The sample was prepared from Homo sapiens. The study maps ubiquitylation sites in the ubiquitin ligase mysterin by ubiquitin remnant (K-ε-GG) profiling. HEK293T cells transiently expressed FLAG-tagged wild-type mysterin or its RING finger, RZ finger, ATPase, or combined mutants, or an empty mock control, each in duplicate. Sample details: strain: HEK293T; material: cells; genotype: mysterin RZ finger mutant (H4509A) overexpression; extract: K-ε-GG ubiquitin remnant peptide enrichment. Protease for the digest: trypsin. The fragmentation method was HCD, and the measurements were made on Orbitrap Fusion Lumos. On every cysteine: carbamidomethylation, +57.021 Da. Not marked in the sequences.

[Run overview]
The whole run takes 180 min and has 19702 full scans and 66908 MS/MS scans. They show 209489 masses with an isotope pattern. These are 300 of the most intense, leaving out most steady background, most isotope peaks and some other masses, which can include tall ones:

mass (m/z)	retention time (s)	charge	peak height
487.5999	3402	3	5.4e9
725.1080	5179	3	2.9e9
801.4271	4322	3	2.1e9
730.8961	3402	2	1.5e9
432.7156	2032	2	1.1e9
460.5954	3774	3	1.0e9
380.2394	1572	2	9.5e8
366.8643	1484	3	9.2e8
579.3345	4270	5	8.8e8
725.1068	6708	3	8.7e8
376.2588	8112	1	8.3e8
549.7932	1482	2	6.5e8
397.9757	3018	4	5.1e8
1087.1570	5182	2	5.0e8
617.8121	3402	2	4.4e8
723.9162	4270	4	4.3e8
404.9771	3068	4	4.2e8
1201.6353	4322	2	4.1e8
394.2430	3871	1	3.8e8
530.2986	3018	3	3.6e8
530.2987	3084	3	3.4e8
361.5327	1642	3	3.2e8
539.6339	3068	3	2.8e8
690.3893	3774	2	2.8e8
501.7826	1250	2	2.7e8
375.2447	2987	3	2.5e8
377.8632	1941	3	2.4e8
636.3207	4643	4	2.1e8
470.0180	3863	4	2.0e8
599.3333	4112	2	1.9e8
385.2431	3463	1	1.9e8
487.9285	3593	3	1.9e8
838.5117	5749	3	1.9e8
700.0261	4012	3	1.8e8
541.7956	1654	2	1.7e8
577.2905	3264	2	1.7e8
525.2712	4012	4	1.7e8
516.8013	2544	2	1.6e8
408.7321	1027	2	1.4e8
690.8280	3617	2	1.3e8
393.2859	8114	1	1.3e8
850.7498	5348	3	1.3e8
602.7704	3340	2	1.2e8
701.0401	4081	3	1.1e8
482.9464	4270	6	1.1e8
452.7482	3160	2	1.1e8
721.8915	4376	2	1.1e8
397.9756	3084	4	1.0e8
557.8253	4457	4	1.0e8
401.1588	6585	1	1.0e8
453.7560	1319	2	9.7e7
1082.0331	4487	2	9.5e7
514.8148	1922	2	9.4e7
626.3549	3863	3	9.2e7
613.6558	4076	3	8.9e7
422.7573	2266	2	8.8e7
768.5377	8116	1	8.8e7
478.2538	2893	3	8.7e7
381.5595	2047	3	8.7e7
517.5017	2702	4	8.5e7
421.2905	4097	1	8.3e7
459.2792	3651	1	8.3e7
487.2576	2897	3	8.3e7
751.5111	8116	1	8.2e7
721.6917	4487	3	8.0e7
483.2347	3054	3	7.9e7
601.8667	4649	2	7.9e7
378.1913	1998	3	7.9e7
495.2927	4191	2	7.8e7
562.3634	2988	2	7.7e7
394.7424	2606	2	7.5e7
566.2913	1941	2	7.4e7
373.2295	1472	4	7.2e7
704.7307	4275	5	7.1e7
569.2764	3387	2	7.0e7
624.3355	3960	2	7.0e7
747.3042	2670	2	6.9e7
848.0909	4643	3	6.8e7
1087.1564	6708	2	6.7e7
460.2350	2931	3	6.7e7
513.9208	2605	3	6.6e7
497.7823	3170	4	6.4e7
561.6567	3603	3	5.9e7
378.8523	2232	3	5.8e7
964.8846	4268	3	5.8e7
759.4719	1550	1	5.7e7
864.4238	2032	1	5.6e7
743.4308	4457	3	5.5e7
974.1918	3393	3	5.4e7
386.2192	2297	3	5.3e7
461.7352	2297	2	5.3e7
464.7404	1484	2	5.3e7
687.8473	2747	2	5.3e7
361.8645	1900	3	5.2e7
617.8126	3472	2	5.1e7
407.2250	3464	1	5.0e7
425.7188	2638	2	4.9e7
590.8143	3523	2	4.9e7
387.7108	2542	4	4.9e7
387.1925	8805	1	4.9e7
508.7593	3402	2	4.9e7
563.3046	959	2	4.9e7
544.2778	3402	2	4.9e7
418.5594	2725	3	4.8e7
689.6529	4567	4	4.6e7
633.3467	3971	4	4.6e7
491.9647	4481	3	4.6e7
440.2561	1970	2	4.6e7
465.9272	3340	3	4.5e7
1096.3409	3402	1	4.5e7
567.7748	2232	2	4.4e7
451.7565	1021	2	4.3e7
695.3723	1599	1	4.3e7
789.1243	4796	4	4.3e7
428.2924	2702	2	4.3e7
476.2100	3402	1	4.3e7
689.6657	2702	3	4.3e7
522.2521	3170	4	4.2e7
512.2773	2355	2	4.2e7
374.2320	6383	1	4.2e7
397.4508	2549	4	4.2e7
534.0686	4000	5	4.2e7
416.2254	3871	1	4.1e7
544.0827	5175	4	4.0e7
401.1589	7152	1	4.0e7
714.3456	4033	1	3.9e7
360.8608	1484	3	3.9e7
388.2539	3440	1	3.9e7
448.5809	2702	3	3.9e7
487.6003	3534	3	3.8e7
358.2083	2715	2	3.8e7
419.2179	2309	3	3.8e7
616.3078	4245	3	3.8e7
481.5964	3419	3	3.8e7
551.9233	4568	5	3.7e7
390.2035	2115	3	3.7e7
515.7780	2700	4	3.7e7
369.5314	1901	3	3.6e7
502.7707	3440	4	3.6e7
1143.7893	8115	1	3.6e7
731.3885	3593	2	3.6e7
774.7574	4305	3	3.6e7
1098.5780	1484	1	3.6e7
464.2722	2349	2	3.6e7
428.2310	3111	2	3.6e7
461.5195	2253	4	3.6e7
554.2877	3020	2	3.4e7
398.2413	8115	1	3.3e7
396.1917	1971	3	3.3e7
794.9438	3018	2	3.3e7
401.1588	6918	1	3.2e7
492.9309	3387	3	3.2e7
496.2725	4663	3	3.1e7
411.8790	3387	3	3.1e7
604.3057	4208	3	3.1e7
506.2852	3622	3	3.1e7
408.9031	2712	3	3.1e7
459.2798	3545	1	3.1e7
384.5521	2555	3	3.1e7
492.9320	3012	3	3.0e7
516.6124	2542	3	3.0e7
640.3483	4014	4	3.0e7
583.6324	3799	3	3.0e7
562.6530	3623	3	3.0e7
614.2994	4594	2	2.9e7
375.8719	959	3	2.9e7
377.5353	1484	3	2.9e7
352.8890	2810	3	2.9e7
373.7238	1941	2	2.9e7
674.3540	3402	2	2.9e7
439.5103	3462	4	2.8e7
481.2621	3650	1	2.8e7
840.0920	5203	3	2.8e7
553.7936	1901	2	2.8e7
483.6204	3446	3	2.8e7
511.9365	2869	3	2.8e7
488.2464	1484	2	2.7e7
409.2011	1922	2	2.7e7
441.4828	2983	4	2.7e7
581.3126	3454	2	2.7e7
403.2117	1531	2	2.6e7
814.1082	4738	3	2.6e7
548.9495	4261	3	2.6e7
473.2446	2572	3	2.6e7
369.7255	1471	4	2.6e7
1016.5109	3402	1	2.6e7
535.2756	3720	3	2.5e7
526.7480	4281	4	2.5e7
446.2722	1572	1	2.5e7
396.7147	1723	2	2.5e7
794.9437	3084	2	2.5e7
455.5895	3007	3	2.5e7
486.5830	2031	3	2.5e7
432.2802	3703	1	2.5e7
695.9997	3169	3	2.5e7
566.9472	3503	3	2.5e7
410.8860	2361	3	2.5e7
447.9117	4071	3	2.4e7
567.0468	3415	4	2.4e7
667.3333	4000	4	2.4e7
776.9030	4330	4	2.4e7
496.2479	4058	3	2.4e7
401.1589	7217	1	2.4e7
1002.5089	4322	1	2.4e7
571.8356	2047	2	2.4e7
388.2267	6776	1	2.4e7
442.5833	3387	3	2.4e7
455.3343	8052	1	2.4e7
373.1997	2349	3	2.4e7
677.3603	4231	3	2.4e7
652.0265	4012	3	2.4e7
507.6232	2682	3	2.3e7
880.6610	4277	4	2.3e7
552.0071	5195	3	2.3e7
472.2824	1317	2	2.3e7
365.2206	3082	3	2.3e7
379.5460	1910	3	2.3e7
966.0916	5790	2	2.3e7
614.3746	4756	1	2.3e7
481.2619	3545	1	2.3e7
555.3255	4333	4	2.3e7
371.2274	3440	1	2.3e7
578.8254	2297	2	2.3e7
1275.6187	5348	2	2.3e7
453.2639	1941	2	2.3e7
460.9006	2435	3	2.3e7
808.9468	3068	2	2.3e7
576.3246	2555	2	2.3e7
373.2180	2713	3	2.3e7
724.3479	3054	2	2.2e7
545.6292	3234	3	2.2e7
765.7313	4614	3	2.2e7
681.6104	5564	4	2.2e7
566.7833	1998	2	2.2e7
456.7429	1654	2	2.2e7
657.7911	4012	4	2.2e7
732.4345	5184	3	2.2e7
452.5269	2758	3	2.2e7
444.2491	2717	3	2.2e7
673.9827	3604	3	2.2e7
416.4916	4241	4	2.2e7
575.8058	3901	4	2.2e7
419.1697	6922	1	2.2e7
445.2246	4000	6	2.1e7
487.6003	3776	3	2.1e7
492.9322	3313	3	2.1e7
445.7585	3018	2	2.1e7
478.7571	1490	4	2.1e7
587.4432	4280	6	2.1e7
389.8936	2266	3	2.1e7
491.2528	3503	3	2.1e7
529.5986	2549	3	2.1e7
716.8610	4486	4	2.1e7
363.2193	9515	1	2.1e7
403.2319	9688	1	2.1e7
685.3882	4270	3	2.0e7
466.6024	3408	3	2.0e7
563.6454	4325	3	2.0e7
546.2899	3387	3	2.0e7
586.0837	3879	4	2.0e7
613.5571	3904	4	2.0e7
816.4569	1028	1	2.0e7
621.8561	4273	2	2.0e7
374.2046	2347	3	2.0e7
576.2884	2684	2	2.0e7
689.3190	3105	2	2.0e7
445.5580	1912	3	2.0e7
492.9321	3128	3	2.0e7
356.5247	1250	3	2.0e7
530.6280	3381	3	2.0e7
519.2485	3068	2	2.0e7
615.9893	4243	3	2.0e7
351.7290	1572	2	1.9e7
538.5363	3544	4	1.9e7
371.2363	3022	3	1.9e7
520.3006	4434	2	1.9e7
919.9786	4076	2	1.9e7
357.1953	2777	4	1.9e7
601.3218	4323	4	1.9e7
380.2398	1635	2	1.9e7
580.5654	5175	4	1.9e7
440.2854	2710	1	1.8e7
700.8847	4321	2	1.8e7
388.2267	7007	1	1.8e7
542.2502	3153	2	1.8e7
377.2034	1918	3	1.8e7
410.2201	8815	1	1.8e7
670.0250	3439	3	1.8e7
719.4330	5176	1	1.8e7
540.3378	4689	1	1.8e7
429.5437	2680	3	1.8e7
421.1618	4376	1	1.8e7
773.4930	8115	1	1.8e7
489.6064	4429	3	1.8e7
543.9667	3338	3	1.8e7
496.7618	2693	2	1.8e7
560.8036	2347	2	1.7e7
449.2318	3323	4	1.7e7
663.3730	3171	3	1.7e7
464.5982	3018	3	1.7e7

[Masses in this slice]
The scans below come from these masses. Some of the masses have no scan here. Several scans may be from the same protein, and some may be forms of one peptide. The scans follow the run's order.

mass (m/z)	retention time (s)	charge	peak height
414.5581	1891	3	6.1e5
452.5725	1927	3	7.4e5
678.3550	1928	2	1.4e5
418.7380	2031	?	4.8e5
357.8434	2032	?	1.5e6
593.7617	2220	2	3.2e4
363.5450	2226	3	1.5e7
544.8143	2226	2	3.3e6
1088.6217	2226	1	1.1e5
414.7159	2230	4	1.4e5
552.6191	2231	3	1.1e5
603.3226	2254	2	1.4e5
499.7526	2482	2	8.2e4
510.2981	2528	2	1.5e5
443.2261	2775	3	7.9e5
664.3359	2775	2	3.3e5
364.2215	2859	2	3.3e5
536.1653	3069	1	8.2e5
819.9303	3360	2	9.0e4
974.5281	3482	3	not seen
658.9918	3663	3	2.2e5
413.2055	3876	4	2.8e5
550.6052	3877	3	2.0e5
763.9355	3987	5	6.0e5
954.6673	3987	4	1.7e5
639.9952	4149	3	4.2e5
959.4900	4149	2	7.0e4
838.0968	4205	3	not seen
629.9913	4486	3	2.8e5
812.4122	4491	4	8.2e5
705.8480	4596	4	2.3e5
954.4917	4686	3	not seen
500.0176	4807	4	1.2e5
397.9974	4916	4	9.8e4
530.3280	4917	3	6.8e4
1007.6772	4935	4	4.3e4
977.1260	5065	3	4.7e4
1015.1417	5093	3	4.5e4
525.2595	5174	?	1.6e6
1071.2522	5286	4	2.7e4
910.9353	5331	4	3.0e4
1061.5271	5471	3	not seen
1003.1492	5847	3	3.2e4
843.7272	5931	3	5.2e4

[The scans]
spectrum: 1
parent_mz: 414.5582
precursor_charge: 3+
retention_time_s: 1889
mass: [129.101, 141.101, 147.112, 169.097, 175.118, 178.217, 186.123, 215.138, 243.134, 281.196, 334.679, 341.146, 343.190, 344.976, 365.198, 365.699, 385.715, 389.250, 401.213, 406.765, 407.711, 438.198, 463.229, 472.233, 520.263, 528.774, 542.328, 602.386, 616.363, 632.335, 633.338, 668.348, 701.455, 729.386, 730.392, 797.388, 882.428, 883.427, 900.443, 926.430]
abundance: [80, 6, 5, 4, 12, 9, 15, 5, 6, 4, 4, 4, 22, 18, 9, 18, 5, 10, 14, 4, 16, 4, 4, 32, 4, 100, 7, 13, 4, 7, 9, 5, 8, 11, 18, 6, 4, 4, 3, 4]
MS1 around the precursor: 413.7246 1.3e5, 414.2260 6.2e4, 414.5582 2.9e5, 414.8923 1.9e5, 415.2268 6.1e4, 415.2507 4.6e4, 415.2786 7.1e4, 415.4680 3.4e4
Top hit: GKLEEQRPER
Match confidence: very high
Assignments: 175.118 -> y1, 401.213 -> y3, 343.190 -> y5(2+), 407.711 -> y6(2+), 472.233 -> y7(2+), 528.774 -> y8(2+), 186.123 -> b2, 668.348 -> y5-NH3, 334.679 -> y5-NH3(2+), 797.388 -> y6-NH3, 926.430 -> y7-NH3, 463.229 -> y7-H2O(2+), 520.263 -> y8-NH3(2+), 169.097 -> b2-NH3, 281.196 -> b3-H2O, 141.101 -> b3-H2O(2+), 215.138 -> internal LE-CO, 243.134 -> internal LE

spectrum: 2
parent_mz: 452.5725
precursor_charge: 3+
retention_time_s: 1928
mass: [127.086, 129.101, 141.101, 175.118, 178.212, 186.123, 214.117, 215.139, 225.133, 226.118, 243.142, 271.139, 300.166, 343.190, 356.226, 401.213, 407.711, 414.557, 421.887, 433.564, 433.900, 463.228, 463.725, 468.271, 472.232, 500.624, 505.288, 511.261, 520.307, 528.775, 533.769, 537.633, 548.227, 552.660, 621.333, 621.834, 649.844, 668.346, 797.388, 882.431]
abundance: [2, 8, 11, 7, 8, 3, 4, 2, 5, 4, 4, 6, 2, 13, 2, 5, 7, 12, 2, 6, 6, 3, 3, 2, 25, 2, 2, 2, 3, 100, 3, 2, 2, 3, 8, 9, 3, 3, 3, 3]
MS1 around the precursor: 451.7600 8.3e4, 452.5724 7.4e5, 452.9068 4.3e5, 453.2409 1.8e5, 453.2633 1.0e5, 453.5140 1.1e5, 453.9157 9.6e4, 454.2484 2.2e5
Against scan 1, the neutral mass is about 114.04 Da heavier. Shared peaks include scan 1's y1, y3, y5(2+), y6(2+), y7(2+) and y8(2+). Shifted by that mass: scan 1's b2 to 300.166.
Top hit: GK(gg)LEEQRPER
Match confidence: very high
Assignments: 175.118 -> y1, 401.213 -> y3, 343.190 -> y5(2+), 407.711 -> y6(2+), 472.232 -> y7(2+), 528.775 -> y8(2+), 649.844 -> y9(2+), 433.564 -> y9(3+), 300.166 -> b2, 668.346 -> y5-NH3, 797.388 -> y6-NH3, 463.228 -> y7-H2O(2+), 356.226 -> internal K(gg)L, 511.261 -> internal EQRP, 433.900 -> y9(3+) M+1

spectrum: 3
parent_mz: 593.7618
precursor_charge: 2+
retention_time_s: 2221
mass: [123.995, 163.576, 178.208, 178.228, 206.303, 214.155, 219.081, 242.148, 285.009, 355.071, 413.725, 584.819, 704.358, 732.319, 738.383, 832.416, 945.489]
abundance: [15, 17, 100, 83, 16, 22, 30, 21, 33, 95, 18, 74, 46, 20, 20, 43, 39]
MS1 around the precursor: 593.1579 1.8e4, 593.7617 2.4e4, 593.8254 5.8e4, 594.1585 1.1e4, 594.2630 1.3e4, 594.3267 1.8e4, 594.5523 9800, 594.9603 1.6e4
Top hit: DMDSSYAK(gg)R
Match confidence: low
Assignments: 738.383 -> y5, 219.081 -> a2

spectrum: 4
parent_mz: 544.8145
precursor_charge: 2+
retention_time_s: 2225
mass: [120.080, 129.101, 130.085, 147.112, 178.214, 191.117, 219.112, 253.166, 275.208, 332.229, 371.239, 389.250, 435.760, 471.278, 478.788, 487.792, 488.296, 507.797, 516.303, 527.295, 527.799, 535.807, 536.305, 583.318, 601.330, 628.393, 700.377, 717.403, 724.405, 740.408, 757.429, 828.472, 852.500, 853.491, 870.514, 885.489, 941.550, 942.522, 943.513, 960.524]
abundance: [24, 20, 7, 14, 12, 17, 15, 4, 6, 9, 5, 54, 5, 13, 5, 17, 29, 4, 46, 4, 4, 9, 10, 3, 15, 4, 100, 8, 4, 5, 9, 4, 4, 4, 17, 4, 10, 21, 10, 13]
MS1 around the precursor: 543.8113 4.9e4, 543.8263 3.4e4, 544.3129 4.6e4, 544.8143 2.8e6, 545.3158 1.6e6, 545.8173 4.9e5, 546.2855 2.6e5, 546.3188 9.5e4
Top hit: FAIRPDK(gg)K
Match confidence: very high
Assignments: 147.112 -> y1, 389.250 -> y2, 601.330 -> y4, 757.429 -> y5, 870.514 -> y6, 435.760 -> y6(2+), 941.550 -> y7, 471.278 -> y7(2+), 219.112 -> b2, 488.296 -> b4, 700.377 -> b6, 942.522 -> b7, 129.101 -> y1-H2O, 130.085 -> y1-NH3, 371.239 -> y2-H2O, 583.318 -> y4-H2O, 740.408 -> y5-NH3, 852.500 -> y6-H2O, 853.491 -> y6-NH3, 191.117 -> a2, 535.807 -> precursor-H2O(2+), 536.305 -> precursor-NH3(2+), 120.080 -> imm. F

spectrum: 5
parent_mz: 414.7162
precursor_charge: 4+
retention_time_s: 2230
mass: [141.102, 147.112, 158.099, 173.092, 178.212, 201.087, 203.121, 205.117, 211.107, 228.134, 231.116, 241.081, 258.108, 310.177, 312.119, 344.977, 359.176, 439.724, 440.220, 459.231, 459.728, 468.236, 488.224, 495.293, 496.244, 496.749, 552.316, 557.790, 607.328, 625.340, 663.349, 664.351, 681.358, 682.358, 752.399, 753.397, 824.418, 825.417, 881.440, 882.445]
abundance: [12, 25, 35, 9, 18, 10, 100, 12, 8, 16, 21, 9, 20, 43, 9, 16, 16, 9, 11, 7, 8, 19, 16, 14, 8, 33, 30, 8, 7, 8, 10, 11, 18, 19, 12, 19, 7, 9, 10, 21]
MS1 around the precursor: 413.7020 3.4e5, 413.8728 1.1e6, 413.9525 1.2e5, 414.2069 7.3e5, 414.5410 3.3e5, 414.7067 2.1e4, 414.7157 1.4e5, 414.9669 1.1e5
Top hit: GLGHQVATDALVAM(ox)EK
Match confidence: high
Assignments: 147.112 -> y1, 228.134 -> b3, 663.349 -> b7, 440.220 -> b9(2+)

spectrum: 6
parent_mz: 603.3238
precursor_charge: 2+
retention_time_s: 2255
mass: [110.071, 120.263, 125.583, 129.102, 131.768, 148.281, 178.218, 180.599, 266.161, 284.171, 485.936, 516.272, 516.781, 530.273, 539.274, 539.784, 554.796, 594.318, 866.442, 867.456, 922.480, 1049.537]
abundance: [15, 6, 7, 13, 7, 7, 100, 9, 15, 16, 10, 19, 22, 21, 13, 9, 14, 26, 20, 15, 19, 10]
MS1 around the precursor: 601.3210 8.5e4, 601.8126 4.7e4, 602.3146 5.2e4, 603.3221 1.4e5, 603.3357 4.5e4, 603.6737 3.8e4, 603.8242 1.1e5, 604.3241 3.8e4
Top hit: unidentified

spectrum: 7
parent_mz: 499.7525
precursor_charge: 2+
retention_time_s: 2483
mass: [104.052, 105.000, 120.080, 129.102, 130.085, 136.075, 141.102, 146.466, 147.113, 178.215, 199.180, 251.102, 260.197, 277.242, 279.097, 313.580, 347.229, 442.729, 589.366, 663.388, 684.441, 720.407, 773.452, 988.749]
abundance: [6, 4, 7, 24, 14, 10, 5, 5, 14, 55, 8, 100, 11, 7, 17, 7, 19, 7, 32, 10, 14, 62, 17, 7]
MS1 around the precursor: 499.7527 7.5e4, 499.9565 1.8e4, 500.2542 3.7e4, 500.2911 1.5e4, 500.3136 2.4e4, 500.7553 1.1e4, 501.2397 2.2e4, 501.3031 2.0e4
Top hit: DYMK(gg)SIK
Match confidence: very high
Assignments: 147.113 -> y1, 260.197 -> y2, 347.229 -> y3, 589.366 -> y4, 720.407 -> y5, 279.097 -> b2, 129.102 -> y1-H2O, 130.085 -> y1-NH3, 251.102 -> a2, 104.052 -> imm. M, 136.075 -> imm. Y

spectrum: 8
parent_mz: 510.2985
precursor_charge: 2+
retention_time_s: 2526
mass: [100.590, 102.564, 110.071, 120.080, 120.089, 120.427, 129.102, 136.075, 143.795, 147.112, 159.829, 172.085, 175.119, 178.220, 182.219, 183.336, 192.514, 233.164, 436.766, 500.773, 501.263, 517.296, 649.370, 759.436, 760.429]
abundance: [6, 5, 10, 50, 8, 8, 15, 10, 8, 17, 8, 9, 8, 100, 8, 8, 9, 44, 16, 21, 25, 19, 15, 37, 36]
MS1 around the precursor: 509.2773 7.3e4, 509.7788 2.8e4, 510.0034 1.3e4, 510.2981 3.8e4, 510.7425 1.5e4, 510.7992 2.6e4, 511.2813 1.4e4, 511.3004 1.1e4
Top hit: unassigned

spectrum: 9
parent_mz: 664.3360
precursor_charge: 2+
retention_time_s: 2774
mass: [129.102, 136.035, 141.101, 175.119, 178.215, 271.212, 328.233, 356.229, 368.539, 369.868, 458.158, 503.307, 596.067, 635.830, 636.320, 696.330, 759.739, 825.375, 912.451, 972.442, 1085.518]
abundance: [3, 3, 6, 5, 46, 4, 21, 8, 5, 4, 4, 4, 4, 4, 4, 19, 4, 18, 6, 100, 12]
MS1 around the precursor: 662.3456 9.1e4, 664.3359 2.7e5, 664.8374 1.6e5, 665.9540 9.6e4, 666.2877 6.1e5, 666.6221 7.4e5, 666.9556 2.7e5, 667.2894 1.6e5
Top hit: K(gg)IFEYETQR
Match confidence: very high
Assignments: 175.119 -> y1, 696.330 -> y5, 825.375 -> y6, 972.442 -> y7, 1085.518 -> y8, 356.229 -> b2, 328.233 -> a2

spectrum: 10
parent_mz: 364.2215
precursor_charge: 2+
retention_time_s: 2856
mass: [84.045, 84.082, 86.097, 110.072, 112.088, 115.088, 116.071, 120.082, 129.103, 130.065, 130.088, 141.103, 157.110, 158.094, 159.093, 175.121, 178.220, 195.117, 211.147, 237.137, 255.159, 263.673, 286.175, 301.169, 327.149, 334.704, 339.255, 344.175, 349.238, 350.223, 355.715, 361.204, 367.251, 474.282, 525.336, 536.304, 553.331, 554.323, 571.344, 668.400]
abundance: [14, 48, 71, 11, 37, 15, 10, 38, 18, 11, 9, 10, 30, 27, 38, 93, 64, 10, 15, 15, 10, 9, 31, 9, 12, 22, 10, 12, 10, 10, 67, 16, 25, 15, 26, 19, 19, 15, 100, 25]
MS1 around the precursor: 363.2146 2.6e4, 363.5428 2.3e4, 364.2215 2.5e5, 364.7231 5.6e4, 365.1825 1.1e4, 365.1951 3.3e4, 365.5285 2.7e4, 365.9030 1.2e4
Top hit: no confident match

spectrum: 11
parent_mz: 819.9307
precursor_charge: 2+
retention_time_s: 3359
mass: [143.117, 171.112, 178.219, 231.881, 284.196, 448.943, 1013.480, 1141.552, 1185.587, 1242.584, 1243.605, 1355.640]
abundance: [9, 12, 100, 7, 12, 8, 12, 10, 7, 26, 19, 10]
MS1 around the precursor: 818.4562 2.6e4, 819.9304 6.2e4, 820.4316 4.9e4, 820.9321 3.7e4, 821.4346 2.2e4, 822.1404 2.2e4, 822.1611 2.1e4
Top hit: AVLLTQDTK(gg)CFTK
Match confidence: high
Other contenders: AVLLTQDTKCFTK(gg) (very low)
The fragments leave the site open.
Assignments (top candidate): 1013.480 -> y7, 1141.552 -> y8, 1242.584 -> y9, 1355.640 -> y10, 171.112 -> b2, 284.196 -> b3, 143.117 -> a2

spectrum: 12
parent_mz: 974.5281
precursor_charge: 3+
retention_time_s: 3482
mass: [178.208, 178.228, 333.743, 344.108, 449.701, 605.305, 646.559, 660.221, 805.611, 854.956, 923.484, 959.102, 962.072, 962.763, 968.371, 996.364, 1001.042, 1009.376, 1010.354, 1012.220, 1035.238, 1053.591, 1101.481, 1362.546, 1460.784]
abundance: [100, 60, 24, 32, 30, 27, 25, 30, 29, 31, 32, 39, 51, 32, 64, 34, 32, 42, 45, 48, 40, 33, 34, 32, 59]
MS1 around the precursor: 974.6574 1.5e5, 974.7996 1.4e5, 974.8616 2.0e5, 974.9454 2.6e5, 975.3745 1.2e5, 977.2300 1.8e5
Top hit: unknown

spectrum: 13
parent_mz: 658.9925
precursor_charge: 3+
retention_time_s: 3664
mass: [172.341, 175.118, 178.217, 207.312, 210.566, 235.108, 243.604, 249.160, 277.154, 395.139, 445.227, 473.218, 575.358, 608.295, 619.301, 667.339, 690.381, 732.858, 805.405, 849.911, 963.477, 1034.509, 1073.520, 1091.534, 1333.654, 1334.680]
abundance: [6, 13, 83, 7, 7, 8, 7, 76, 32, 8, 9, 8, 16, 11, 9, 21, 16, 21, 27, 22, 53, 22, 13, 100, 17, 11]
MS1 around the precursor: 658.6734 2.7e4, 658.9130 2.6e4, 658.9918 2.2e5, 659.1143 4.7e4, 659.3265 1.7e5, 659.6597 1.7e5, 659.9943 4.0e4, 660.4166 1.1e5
Top hit: LYYAMK(gg)GAGTDDSTLVR
Match confidence: very high
Assignments: 175.118 -> y1, 575.358 -> y5, 690.381 -> y6, 805.405 -> y7, 963.477 -> y9, 1034.509 -> y10, 1091.534 -> y11, 1333.654 -> y12, 667.339 -> y12(2+), 732.858 -> y13(2+), 849.911 -> y15(2+), 277.154 -> b2, 1073.520 -> y11-H2O, 249.160 -> a2, 235.108 -> internal YA

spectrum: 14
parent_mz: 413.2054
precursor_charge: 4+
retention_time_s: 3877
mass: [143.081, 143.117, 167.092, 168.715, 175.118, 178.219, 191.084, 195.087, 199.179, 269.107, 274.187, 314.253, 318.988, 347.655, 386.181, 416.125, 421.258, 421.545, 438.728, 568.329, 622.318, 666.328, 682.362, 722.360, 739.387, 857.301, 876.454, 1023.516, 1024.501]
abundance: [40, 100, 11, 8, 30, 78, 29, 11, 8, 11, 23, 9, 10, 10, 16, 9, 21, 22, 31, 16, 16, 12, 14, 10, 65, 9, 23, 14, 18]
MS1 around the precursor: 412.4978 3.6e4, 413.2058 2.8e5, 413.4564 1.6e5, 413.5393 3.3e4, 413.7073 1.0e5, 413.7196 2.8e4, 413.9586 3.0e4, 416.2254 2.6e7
Top hit: GLSMHTFHGNFFVR
Match confidence: very high
Assignments: 175.118 -> y1, 274.187 -> y2, 421.258 -> y3, 568.329 -> y4, 682.362 -> y5, 739.387 -> y6, 876.454 -> y7, 438.728 -> y7(2+), 1023.516 -> y8, 722.360 -> y6-NH3, 622.318 -> y10-H2O(2+), 143.117 -> a2, 167.092 -> internal HG-CO, 195.087 -> internal HG, 269.107 -> internal MH, 386.181 -> internal HTF

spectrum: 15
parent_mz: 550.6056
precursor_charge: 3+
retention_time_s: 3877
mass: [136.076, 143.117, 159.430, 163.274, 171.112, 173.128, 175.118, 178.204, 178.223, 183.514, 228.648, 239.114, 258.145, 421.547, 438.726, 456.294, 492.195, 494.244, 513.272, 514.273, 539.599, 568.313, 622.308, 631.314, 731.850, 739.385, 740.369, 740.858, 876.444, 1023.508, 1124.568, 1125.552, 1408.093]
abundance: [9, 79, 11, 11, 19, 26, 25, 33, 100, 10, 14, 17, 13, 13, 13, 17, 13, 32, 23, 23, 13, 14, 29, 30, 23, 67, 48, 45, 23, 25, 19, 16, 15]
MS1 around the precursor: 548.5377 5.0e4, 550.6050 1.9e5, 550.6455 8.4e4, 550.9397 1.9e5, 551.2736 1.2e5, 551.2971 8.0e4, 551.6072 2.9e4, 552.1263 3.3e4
The same neutral mass as scan 14, in a different charge state and at about the same time. Shared peaks include that scan's y1, y6, y7, y7(2+) and y8.
Top hit: GLSMHTFHGNFFVR
Match confidence: very high
Assignments: 175.118 -> y1, 739.385 -> y6, 876.444 -> y7, 438.726 -> y7(2+), 1023.508 -> y8, 1124.568 -> y9, 631.314 -> y10(2+), 171.112 -> b2, 258.145 -> b3, 622.308 -> y10-H2O(2+), 143.117 -> a2, 239.114 -> internal HT

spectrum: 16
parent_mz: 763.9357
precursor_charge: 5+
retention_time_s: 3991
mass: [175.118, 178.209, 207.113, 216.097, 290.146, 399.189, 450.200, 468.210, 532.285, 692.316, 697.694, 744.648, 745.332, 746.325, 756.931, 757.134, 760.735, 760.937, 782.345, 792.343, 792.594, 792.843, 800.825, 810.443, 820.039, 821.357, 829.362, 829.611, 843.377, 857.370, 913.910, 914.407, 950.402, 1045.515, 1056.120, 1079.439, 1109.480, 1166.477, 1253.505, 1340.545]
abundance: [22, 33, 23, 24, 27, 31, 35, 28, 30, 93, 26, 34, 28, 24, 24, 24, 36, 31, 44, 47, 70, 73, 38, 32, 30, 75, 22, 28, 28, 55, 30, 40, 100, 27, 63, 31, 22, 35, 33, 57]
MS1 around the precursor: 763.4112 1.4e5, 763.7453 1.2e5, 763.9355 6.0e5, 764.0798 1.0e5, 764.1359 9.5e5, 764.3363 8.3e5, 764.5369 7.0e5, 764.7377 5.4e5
Top hit: QSVTSFPDADAFHHQVHDDDLLSSSEEECK(gg)DR
Match confidence: high
Assignments: 175.118 -> y1, 290.146 -> y2, 532.285 -> y3, 692.316 -> y4, 821.357 -> y5, 950.402 -> y6, 1079.439 -> y7, 1166.477 -> y8, 1253.505 -> y9, 1340.545 -> y10, 1056.120 -> y26(3+), 216.097 -> b2, 399.189 -> b4-NH3

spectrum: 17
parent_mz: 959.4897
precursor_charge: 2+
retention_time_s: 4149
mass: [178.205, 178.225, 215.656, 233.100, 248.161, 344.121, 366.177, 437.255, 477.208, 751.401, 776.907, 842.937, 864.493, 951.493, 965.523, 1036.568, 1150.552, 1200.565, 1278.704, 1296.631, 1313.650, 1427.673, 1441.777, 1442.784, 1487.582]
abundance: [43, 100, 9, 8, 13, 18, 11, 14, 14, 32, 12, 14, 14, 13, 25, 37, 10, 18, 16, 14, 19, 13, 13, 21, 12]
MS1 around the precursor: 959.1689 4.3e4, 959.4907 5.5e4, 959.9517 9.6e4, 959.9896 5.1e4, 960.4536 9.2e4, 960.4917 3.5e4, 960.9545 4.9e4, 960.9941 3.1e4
Top hit: FSNQYK(gg)ATIGADFLTK
Match confidence: high
Assignments: 248.161 -> y2, 751.401 -> y7, 864.493 -> y8, 965.523 -> y9, 1036.568 -> y10, 1278.704 -> y11, 1441.777 -> y12, 477.208 -> b4, 776.907 -> y13-NH3(2+), 1150.552 -> b9-NH3, 1442.784 -> y12 M+1

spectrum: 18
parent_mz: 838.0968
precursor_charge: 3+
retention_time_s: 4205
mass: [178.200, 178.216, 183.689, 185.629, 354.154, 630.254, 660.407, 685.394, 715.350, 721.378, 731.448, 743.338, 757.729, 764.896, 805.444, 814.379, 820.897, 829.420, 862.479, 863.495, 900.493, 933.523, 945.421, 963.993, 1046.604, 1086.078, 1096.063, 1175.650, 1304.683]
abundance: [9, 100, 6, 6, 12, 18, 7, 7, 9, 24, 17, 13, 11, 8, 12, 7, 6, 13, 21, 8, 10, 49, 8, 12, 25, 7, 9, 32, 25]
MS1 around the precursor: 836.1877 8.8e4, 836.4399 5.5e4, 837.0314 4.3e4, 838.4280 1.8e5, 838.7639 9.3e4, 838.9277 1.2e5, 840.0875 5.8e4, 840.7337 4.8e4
Top hit: GNATK(gg)EYMESLQLKPGEVIYK
Match confidence: high
Assignments: 805.444 -> y7, 933.523 -> y8, 1046.604 -> y9, 963.993 -> y16(2+), 715.350 -> b6

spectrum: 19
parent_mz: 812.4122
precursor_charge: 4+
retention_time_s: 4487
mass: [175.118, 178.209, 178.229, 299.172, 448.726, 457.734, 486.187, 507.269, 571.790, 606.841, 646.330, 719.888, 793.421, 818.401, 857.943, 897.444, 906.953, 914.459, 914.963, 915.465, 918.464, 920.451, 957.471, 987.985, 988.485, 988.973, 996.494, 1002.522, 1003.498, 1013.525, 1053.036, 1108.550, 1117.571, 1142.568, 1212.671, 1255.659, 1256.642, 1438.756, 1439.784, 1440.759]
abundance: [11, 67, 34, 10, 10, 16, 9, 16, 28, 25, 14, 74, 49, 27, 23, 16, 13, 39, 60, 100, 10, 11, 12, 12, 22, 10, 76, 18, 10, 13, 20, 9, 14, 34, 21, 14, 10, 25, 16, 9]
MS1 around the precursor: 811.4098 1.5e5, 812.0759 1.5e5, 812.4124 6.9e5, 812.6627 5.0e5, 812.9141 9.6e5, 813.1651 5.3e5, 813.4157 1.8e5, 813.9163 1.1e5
Top hit: NALKQETEVELYNEFPEPIKLDK(gg)NDR
Match confidence: high
Assignments: 175.118 -> y1, 646.330 -> y4, 1212.671 -> y9, 606.841 -> y9(2+), 1438.756 -> y11, 719.888 -> y11(2+), 793.421 -> y12(2+), 857.943 -> y13(2+), 914.963 -> y14(2+), 996.494 -> y15(2+), 1053.036 -> y16(2+), 1117.571 -> y17(2+), 299.172 -> b3, 914.459 -> b8, 457.734 -> b8(2+), 1013.525 -> b9, 507.269 -> b9(2+), 1142.568 -> b10, 571.790 -> b10(2+), 1255.659 -> b11, 987.985 -> y15-NH3(2+), 1108.550 -> y17-H2O(2+), 448.726 -> b8-H2O(2+), 915.465 -> y14(2+) M+1, 988.485 -> y15-NH3(2+) M+1

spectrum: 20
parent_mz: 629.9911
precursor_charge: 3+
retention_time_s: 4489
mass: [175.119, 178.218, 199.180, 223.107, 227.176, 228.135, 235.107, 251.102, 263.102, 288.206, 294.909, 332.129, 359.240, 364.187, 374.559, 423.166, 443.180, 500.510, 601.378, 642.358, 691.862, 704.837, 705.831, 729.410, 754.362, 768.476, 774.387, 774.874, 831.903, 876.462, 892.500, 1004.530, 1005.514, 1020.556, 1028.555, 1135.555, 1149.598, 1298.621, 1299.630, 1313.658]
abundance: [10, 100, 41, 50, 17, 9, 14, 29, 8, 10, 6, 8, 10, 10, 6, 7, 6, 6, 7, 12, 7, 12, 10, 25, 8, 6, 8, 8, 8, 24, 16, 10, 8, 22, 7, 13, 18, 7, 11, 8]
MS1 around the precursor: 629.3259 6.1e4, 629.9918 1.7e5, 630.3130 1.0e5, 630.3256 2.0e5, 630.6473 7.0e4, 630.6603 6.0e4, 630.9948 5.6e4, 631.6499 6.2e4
Top hit: LLDFSYEQYQK(gg)ALR
Match confidence: very high
Assignments: 175.119 -> y1, 288.206 -> y2, 359.240 -> y3, 601.378 -> y4, 892.500 -> y6, 1020.556 -> y7, 1149.598 -> y8, 227.176 -> b2, 199.180 -> a2

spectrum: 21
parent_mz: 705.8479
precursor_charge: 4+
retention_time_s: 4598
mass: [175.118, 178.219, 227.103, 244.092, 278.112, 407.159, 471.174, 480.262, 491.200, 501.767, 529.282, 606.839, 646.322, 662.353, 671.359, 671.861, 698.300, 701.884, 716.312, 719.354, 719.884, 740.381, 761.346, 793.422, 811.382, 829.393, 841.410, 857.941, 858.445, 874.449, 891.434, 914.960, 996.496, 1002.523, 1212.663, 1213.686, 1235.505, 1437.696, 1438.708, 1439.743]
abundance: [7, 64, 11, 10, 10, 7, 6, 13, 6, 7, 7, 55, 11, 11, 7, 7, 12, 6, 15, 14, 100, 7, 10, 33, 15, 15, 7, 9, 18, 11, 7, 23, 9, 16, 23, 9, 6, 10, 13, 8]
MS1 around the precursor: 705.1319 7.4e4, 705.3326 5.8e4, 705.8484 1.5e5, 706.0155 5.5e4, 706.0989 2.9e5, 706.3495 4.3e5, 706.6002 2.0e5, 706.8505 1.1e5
Against scan 19, the neutral mass is about 426.26 Da lighter. Recurring here: scan 19's y4, y9, y9(2+), y11(2+), y12(2+), y13(2+), y14(2+) and y15(2+). Shifted by that mass: that scan's b10 to 716.312 (b6 here), b11 to 829.393 (b7 here).
Top hit: QETEVELYNEFPEPIKLDK(gg)NDR
Match confidence: very high
Assignments: 175.118 -> y1, 646.322 -> y4, 761.346 -> y5, 874.449 -> y6, 1002.523 -> y7, 501.767 -> y7(2+), 1212.663 -> y9, 606.839 -> y9(2+), 671.359 -> y10(2+), 719.884 -> y11(2+), 480.262 -> y11(3+), 793.422 -> y12(2+), 529.282 -> y12(3+), 857.941 -> y13(2+), 914.960 -> y14(2+), 996.496 -> y15(2+), 716.312 -> b6, 829.393 -> b7, 662.353 -> y10-H2O(2+), 471.174 -> b4-NH3, 698.300 -> b6-H2O, 811.382 -> b7-H2O, 227.103 -> internal PE, 244.092 -> internal NE, 278.112 -> internal YN, 671.861 -> y10(2+) M+1, 858.445 -> y13(2+) M+1

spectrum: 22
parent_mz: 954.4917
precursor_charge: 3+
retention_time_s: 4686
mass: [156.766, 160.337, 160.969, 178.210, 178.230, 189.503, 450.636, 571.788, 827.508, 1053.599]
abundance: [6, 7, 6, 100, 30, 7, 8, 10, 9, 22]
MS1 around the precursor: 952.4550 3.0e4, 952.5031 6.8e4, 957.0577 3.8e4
Compared with scan 19, the neutral mass is about 385.17 Da lighter. Shared peaks include that scan's b10(2+). Moved by the same mass: scan 19's y9 to 827.508 (y6 here), y11 to 1053.599 (y8 here).
Top hit: NALKQETEVELYNEFPEPIK(gg)LDK
Match confidence: low
Other contenders: NALKQETEVELYNEFPEPIKLDK(gg) (very low)
The fragments leave the site open.
Assignments (top candidate): 827.508 -> y6, 1053.599 -> y8, 571.788 -> b10(2+)

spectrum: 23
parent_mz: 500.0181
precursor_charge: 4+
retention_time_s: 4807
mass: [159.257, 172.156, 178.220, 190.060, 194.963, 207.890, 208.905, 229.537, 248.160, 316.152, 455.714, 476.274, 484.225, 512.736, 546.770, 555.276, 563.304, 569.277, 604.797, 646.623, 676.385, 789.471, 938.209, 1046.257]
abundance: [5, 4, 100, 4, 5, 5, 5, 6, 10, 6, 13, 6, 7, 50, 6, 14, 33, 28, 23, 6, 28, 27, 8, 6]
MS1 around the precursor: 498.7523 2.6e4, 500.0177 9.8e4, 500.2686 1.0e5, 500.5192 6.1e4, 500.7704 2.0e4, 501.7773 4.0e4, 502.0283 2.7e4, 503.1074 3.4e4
Top hit: no confident match

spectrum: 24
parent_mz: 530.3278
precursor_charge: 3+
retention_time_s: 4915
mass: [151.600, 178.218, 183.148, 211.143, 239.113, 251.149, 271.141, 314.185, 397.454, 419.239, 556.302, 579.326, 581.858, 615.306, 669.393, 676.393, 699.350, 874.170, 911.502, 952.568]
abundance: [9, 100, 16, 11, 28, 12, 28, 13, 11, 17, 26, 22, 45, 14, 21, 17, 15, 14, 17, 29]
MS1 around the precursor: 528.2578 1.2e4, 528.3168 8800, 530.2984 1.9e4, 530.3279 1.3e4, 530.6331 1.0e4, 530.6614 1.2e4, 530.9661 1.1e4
Top hit: AK(gg)LPLGLLLHPFR
Match confidence: very high
Assignments: 419.239 -> y3, 556.302 -> y4, 669.393 -> y5, 952.568 -> y8, 581.858 -> y10(2+), 314.185 -> b2

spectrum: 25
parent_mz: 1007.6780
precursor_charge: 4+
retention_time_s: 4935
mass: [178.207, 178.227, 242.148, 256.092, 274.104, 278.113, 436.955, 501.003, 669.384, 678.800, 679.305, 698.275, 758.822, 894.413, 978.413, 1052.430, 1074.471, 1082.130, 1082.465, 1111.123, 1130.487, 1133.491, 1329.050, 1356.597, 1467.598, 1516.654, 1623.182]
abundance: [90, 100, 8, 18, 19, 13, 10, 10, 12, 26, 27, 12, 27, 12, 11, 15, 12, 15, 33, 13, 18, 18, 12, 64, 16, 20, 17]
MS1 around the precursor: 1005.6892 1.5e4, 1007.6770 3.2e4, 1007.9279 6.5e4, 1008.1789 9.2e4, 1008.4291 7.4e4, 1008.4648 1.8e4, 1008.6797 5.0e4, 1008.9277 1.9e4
Top hit: DGTFNYSPDVYCTK(gg)YDEATGLCPEGDECPFLHR
Match confidence: high
Assignments: 669.384 -> y5, 1130.487 -> y9, 1356.597 -> y11, 678.800 -> y11(2+), 1516.654 -> y12, 758.822 -> y12(2+), 894.413 -> y15(2+), 1133.491 -> y19(2+), 274.104 -> b3, 698.275 -> b6, 256.092 -> b3-H2O, 679.305 -> y11(2+) M+1

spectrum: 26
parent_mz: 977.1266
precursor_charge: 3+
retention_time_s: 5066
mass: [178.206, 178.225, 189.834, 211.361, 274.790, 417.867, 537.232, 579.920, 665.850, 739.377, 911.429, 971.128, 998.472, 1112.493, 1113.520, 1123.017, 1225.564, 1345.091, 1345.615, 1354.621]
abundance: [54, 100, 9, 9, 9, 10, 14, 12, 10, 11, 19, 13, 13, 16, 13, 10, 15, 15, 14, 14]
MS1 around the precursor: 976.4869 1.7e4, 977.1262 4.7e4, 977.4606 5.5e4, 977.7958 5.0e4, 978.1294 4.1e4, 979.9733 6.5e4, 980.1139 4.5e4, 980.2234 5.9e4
Top hit: QLENSLNEFGEKWELNSGDGAFYGPK
Match confidence: high
Assignments: 739.377 -> y7, 911.429 -> y9, 998.472 -> y10, 1112.493 -> y11, 1225.564 -> y12, 1354.621 -> y13, 1123.017 -> y20(2+), 971.128 -> precursor-H2O(3+)

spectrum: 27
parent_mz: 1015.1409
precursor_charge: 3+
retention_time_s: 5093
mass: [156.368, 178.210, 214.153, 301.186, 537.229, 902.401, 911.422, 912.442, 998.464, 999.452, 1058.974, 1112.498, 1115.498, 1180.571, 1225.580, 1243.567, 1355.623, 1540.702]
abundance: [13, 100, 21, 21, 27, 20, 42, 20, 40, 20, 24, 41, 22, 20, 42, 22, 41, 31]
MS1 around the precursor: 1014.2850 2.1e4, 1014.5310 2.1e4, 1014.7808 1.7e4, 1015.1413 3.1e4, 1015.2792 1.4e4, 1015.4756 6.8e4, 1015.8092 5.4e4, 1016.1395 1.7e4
Relative to scan 26, this peptide measures about 114.04 Da heavier. Shared peaks include scan 26's y9, y11 and y12.
Top hit: QLENSLNEFGEK(gg)WELNSGDGAFYGPK
Match confidence: low
Assignments: 301.186 -> y3, 911.422 -> y9, 1112.498 -> y11, 1225.580 -> y12, 1540.702 -> y14, 1115.498 -> b10-NH3, 214.153 -> a2

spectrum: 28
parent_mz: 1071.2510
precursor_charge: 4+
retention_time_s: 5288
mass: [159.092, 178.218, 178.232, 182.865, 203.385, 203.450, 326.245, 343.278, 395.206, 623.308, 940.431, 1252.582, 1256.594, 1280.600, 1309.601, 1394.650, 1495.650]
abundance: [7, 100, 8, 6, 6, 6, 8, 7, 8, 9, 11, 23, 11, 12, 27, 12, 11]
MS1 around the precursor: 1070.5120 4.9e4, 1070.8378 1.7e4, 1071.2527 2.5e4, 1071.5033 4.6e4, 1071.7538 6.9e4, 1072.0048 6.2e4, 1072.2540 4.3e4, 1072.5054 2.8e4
Top hit: EGTTK(gg)SEVFYPGETVVHGPGEATAVEWGPNTWMVEYGR
Match confidence: low
Assignments: 395.206 -> y3, 623.308 -> y5, 940.431 -> y7, 1252.582 -> y10, 1309.601 -> y11, 1495.650 -> y12, 1256.594 -> b10, 159.092 -> imm. W

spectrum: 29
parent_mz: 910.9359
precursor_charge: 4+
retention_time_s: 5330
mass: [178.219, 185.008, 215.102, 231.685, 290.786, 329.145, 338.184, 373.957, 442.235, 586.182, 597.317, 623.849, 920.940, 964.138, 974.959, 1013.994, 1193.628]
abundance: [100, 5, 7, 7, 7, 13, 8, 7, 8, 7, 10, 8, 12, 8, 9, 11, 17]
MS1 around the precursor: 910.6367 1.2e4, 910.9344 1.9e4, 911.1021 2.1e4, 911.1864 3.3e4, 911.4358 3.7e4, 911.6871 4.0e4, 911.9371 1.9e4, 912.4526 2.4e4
Top hit: DVNLASCAADGSVK(gg)LWSLDSDEPVADIEGHTVR
Match confidence: low
Assignments: 1193.628 -> y11, 597.317 -> y11(2+), 215.102 -> b2, 329.145 -> b3, 338.184 -> internal HTV

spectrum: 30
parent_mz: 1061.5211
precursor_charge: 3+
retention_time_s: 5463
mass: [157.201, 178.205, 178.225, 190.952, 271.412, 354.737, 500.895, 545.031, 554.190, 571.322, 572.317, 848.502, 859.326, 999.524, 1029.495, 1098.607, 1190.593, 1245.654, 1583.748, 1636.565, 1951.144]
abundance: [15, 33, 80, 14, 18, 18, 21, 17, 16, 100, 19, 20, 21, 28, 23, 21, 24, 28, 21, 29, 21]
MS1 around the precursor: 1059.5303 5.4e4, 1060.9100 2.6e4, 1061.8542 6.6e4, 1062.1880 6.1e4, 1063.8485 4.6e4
Top hit: EVDEQMLAIQSK(gg)NSSYFVEWIPNNVK
Match confidence: low
Assignments: 571.322 -> y5, 999.524 -> y8, 1098.607 -> y9, 1245.654 -> y10, 1029.495 -> b9, 1583.748 -> b13-NH3

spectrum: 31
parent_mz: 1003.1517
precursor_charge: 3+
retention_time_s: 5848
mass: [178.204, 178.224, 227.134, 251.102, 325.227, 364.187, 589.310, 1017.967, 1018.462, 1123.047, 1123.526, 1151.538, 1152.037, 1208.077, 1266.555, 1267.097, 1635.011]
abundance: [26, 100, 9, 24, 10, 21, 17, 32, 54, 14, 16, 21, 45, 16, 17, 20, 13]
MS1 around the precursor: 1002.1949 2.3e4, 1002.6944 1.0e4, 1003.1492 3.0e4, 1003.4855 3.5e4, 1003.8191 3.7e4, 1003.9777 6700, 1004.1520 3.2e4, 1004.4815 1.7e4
Top hit: SYILTQGPLPNTCCHFWLMVWQQK
Match confidence: high
Assignments: 589.310 -> y4, 1017.967 -> y15(2+), 1123.047 -> y17(2+), 1151.538 -> y18(2+), 251.102 -> b2, 364.187 -> b3, 1152.037 -> b19-NH3(2+), 1018.462 -> y15(2+) M+1

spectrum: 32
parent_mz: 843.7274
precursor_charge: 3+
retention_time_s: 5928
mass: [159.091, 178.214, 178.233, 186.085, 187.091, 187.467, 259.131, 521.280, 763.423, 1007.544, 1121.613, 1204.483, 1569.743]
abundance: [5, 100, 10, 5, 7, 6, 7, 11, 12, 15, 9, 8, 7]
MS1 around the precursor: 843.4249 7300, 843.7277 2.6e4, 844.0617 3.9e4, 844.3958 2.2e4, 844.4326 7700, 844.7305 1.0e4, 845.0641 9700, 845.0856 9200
Top hit: QGFSYDYVFDWNMLK(gg)FGAAR
Match confidence: high
Assignments: 521.280 -> y5, 763.423 -> y6, 1007.544 -> y8, 1569.743 -> y12, 186.085 -> b2, 1204.483 -> b10-H2O, 159.091 -> imm. W

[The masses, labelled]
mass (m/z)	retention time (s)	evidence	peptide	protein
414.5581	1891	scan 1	GKLEEQRPER	TPT1
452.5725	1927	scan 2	GK(gg)LEEQRPER	TPT1
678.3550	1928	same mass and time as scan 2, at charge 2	GK(gg)LEEQRPER	TPT1
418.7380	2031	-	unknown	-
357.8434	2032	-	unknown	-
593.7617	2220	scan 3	DMDSSYAK(gg)R (uncertain)	ATXN2, if the peptide is right
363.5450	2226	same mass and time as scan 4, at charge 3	FAIRPDK(gg)K	CYB5R3
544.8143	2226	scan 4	FAIRPDK(gg)K	CYB5R3
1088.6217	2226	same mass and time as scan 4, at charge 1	FAIRPDK(gg)K	CYB5R3
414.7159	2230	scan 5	GLGHQVATDALVAM(ox)EK	RTCB
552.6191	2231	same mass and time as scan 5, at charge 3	GLGHQVATDALVAM(ox)EK	RTCB
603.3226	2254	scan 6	unknown	-
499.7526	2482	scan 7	DYMK(gg)SIK	TPT1 (or a close relative)
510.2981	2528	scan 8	unknown	-
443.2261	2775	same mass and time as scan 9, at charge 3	K(gg)IFEYETQR	EMD
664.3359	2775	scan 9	K(gg)IFEYETQR	EMD
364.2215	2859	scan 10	unknown	-
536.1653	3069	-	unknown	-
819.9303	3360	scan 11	AVLLTQDTK(gg)CFTK (site uncertain)	THUMPD3
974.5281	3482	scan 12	unknown	-
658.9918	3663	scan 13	LYYAMK(gg)GAGTDDSTLVR	ANXA7
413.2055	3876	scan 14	GLSMHTFHGNFFVR	SEC24B
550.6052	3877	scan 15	GLSMHTFHGNFFVR	SEC24B
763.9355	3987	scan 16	QSVTSFPDADAFHHQVHDDDLLSSSEEECK(gg)DR	EMD
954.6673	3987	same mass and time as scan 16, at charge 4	QSVTSFPDADAFHHQVHDDDLLSSSEEECK(gg)DR	EMD
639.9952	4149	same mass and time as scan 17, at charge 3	FSNQYK(gg)ATIGADFLTK	RAB7A
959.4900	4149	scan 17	FSNQYK(gg)ATIGADFLTK	RAB7A
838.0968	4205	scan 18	GNATK(gg)EYMESLQLKPGEVIYK	ZDHHC7
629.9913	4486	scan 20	LLDFSYEQYQK(gg)ALR	NCLN
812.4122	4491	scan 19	NALKQETEVELYNEFPEPIKLDK(gg)NDR	RAB7A
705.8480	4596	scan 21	QETEVELYNEFPEPIKLDK(gg)NDR	RAB7A
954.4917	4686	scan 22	NALKQETEVELYNEFPEPIK(gg)LDK (uncertain)	RAB7A, if the peptide is right
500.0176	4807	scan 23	unknown	-
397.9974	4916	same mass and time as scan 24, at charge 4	AK(gg)LPLGLLLHPFR	SEC24B
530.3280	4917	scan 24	AK(gg)LPLGLLLHPFR	SEC24B
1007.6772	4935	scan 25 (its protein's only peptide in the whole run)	DGTFNYSPDVYCTK(gg)YDEATGLCPEGDECPFLHR	UNK (rests on one peptide)
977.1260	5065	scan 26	QLENSLNEFGEKWELNSGDGAFYGPK	TARS1
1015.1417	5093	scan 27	QLENSLNEFGEK(gg)WELNSGDGAFYGPK (uncertain)	TARS1, if the peptide is right
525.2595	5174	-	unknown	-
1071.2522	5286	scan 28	EGTTK(gg)SEVFYPGETVVHGPGEATAVEWGPNTWMVEYGR (uncertain)	SIGMAR1, if the peptide is right
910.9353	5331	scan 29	DVNLASCAADGSVK(gg)LWSLDSDEPVADIEGHTVR (uncertain)	PRPF4, if the peptide is right
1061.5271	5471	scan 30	EVDEQMLAIQSK(gg)NSSYFVEWIPNNVK (uncertain)	TUBB3 (or a close relative), if the peptide is right
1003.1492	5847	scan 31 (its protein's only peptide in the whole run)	SYILTQGPLPNTCCHFWLMVWQQK	PTPN2 (rests on one peptide)
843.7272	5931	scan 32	QGFSYDYVFDWNMLK(gg)FGAAR	CSNK1E

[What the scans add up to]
- Scans 1, 2 and 7: 2 peptides of Translationally-controlled tumor protein (TPT1, P13693). These scans cover residues 94-110 of its 172 residues. 1 of the peptides could also come from a close relative.
- Scans 9 and 16: 2 peptides of Emerin (EMD, P50402). These scans cover residues 37-45 and 119-150 of its 254 residues.
- Scans 14, 15 and 24: 2 peptides of Protein transport protein Sec24B (SEC24B, O95487). These scans cover residues 577-589 and 931-944 of its 1268 residues.
- Scans 17, 19 and 21: 3 peptides of Ras-related protein Rab-7a (RAB7A, P51149). These scans cover residues 33-48 and 172-197 of its 207 residues. Scan 22 may belong here too.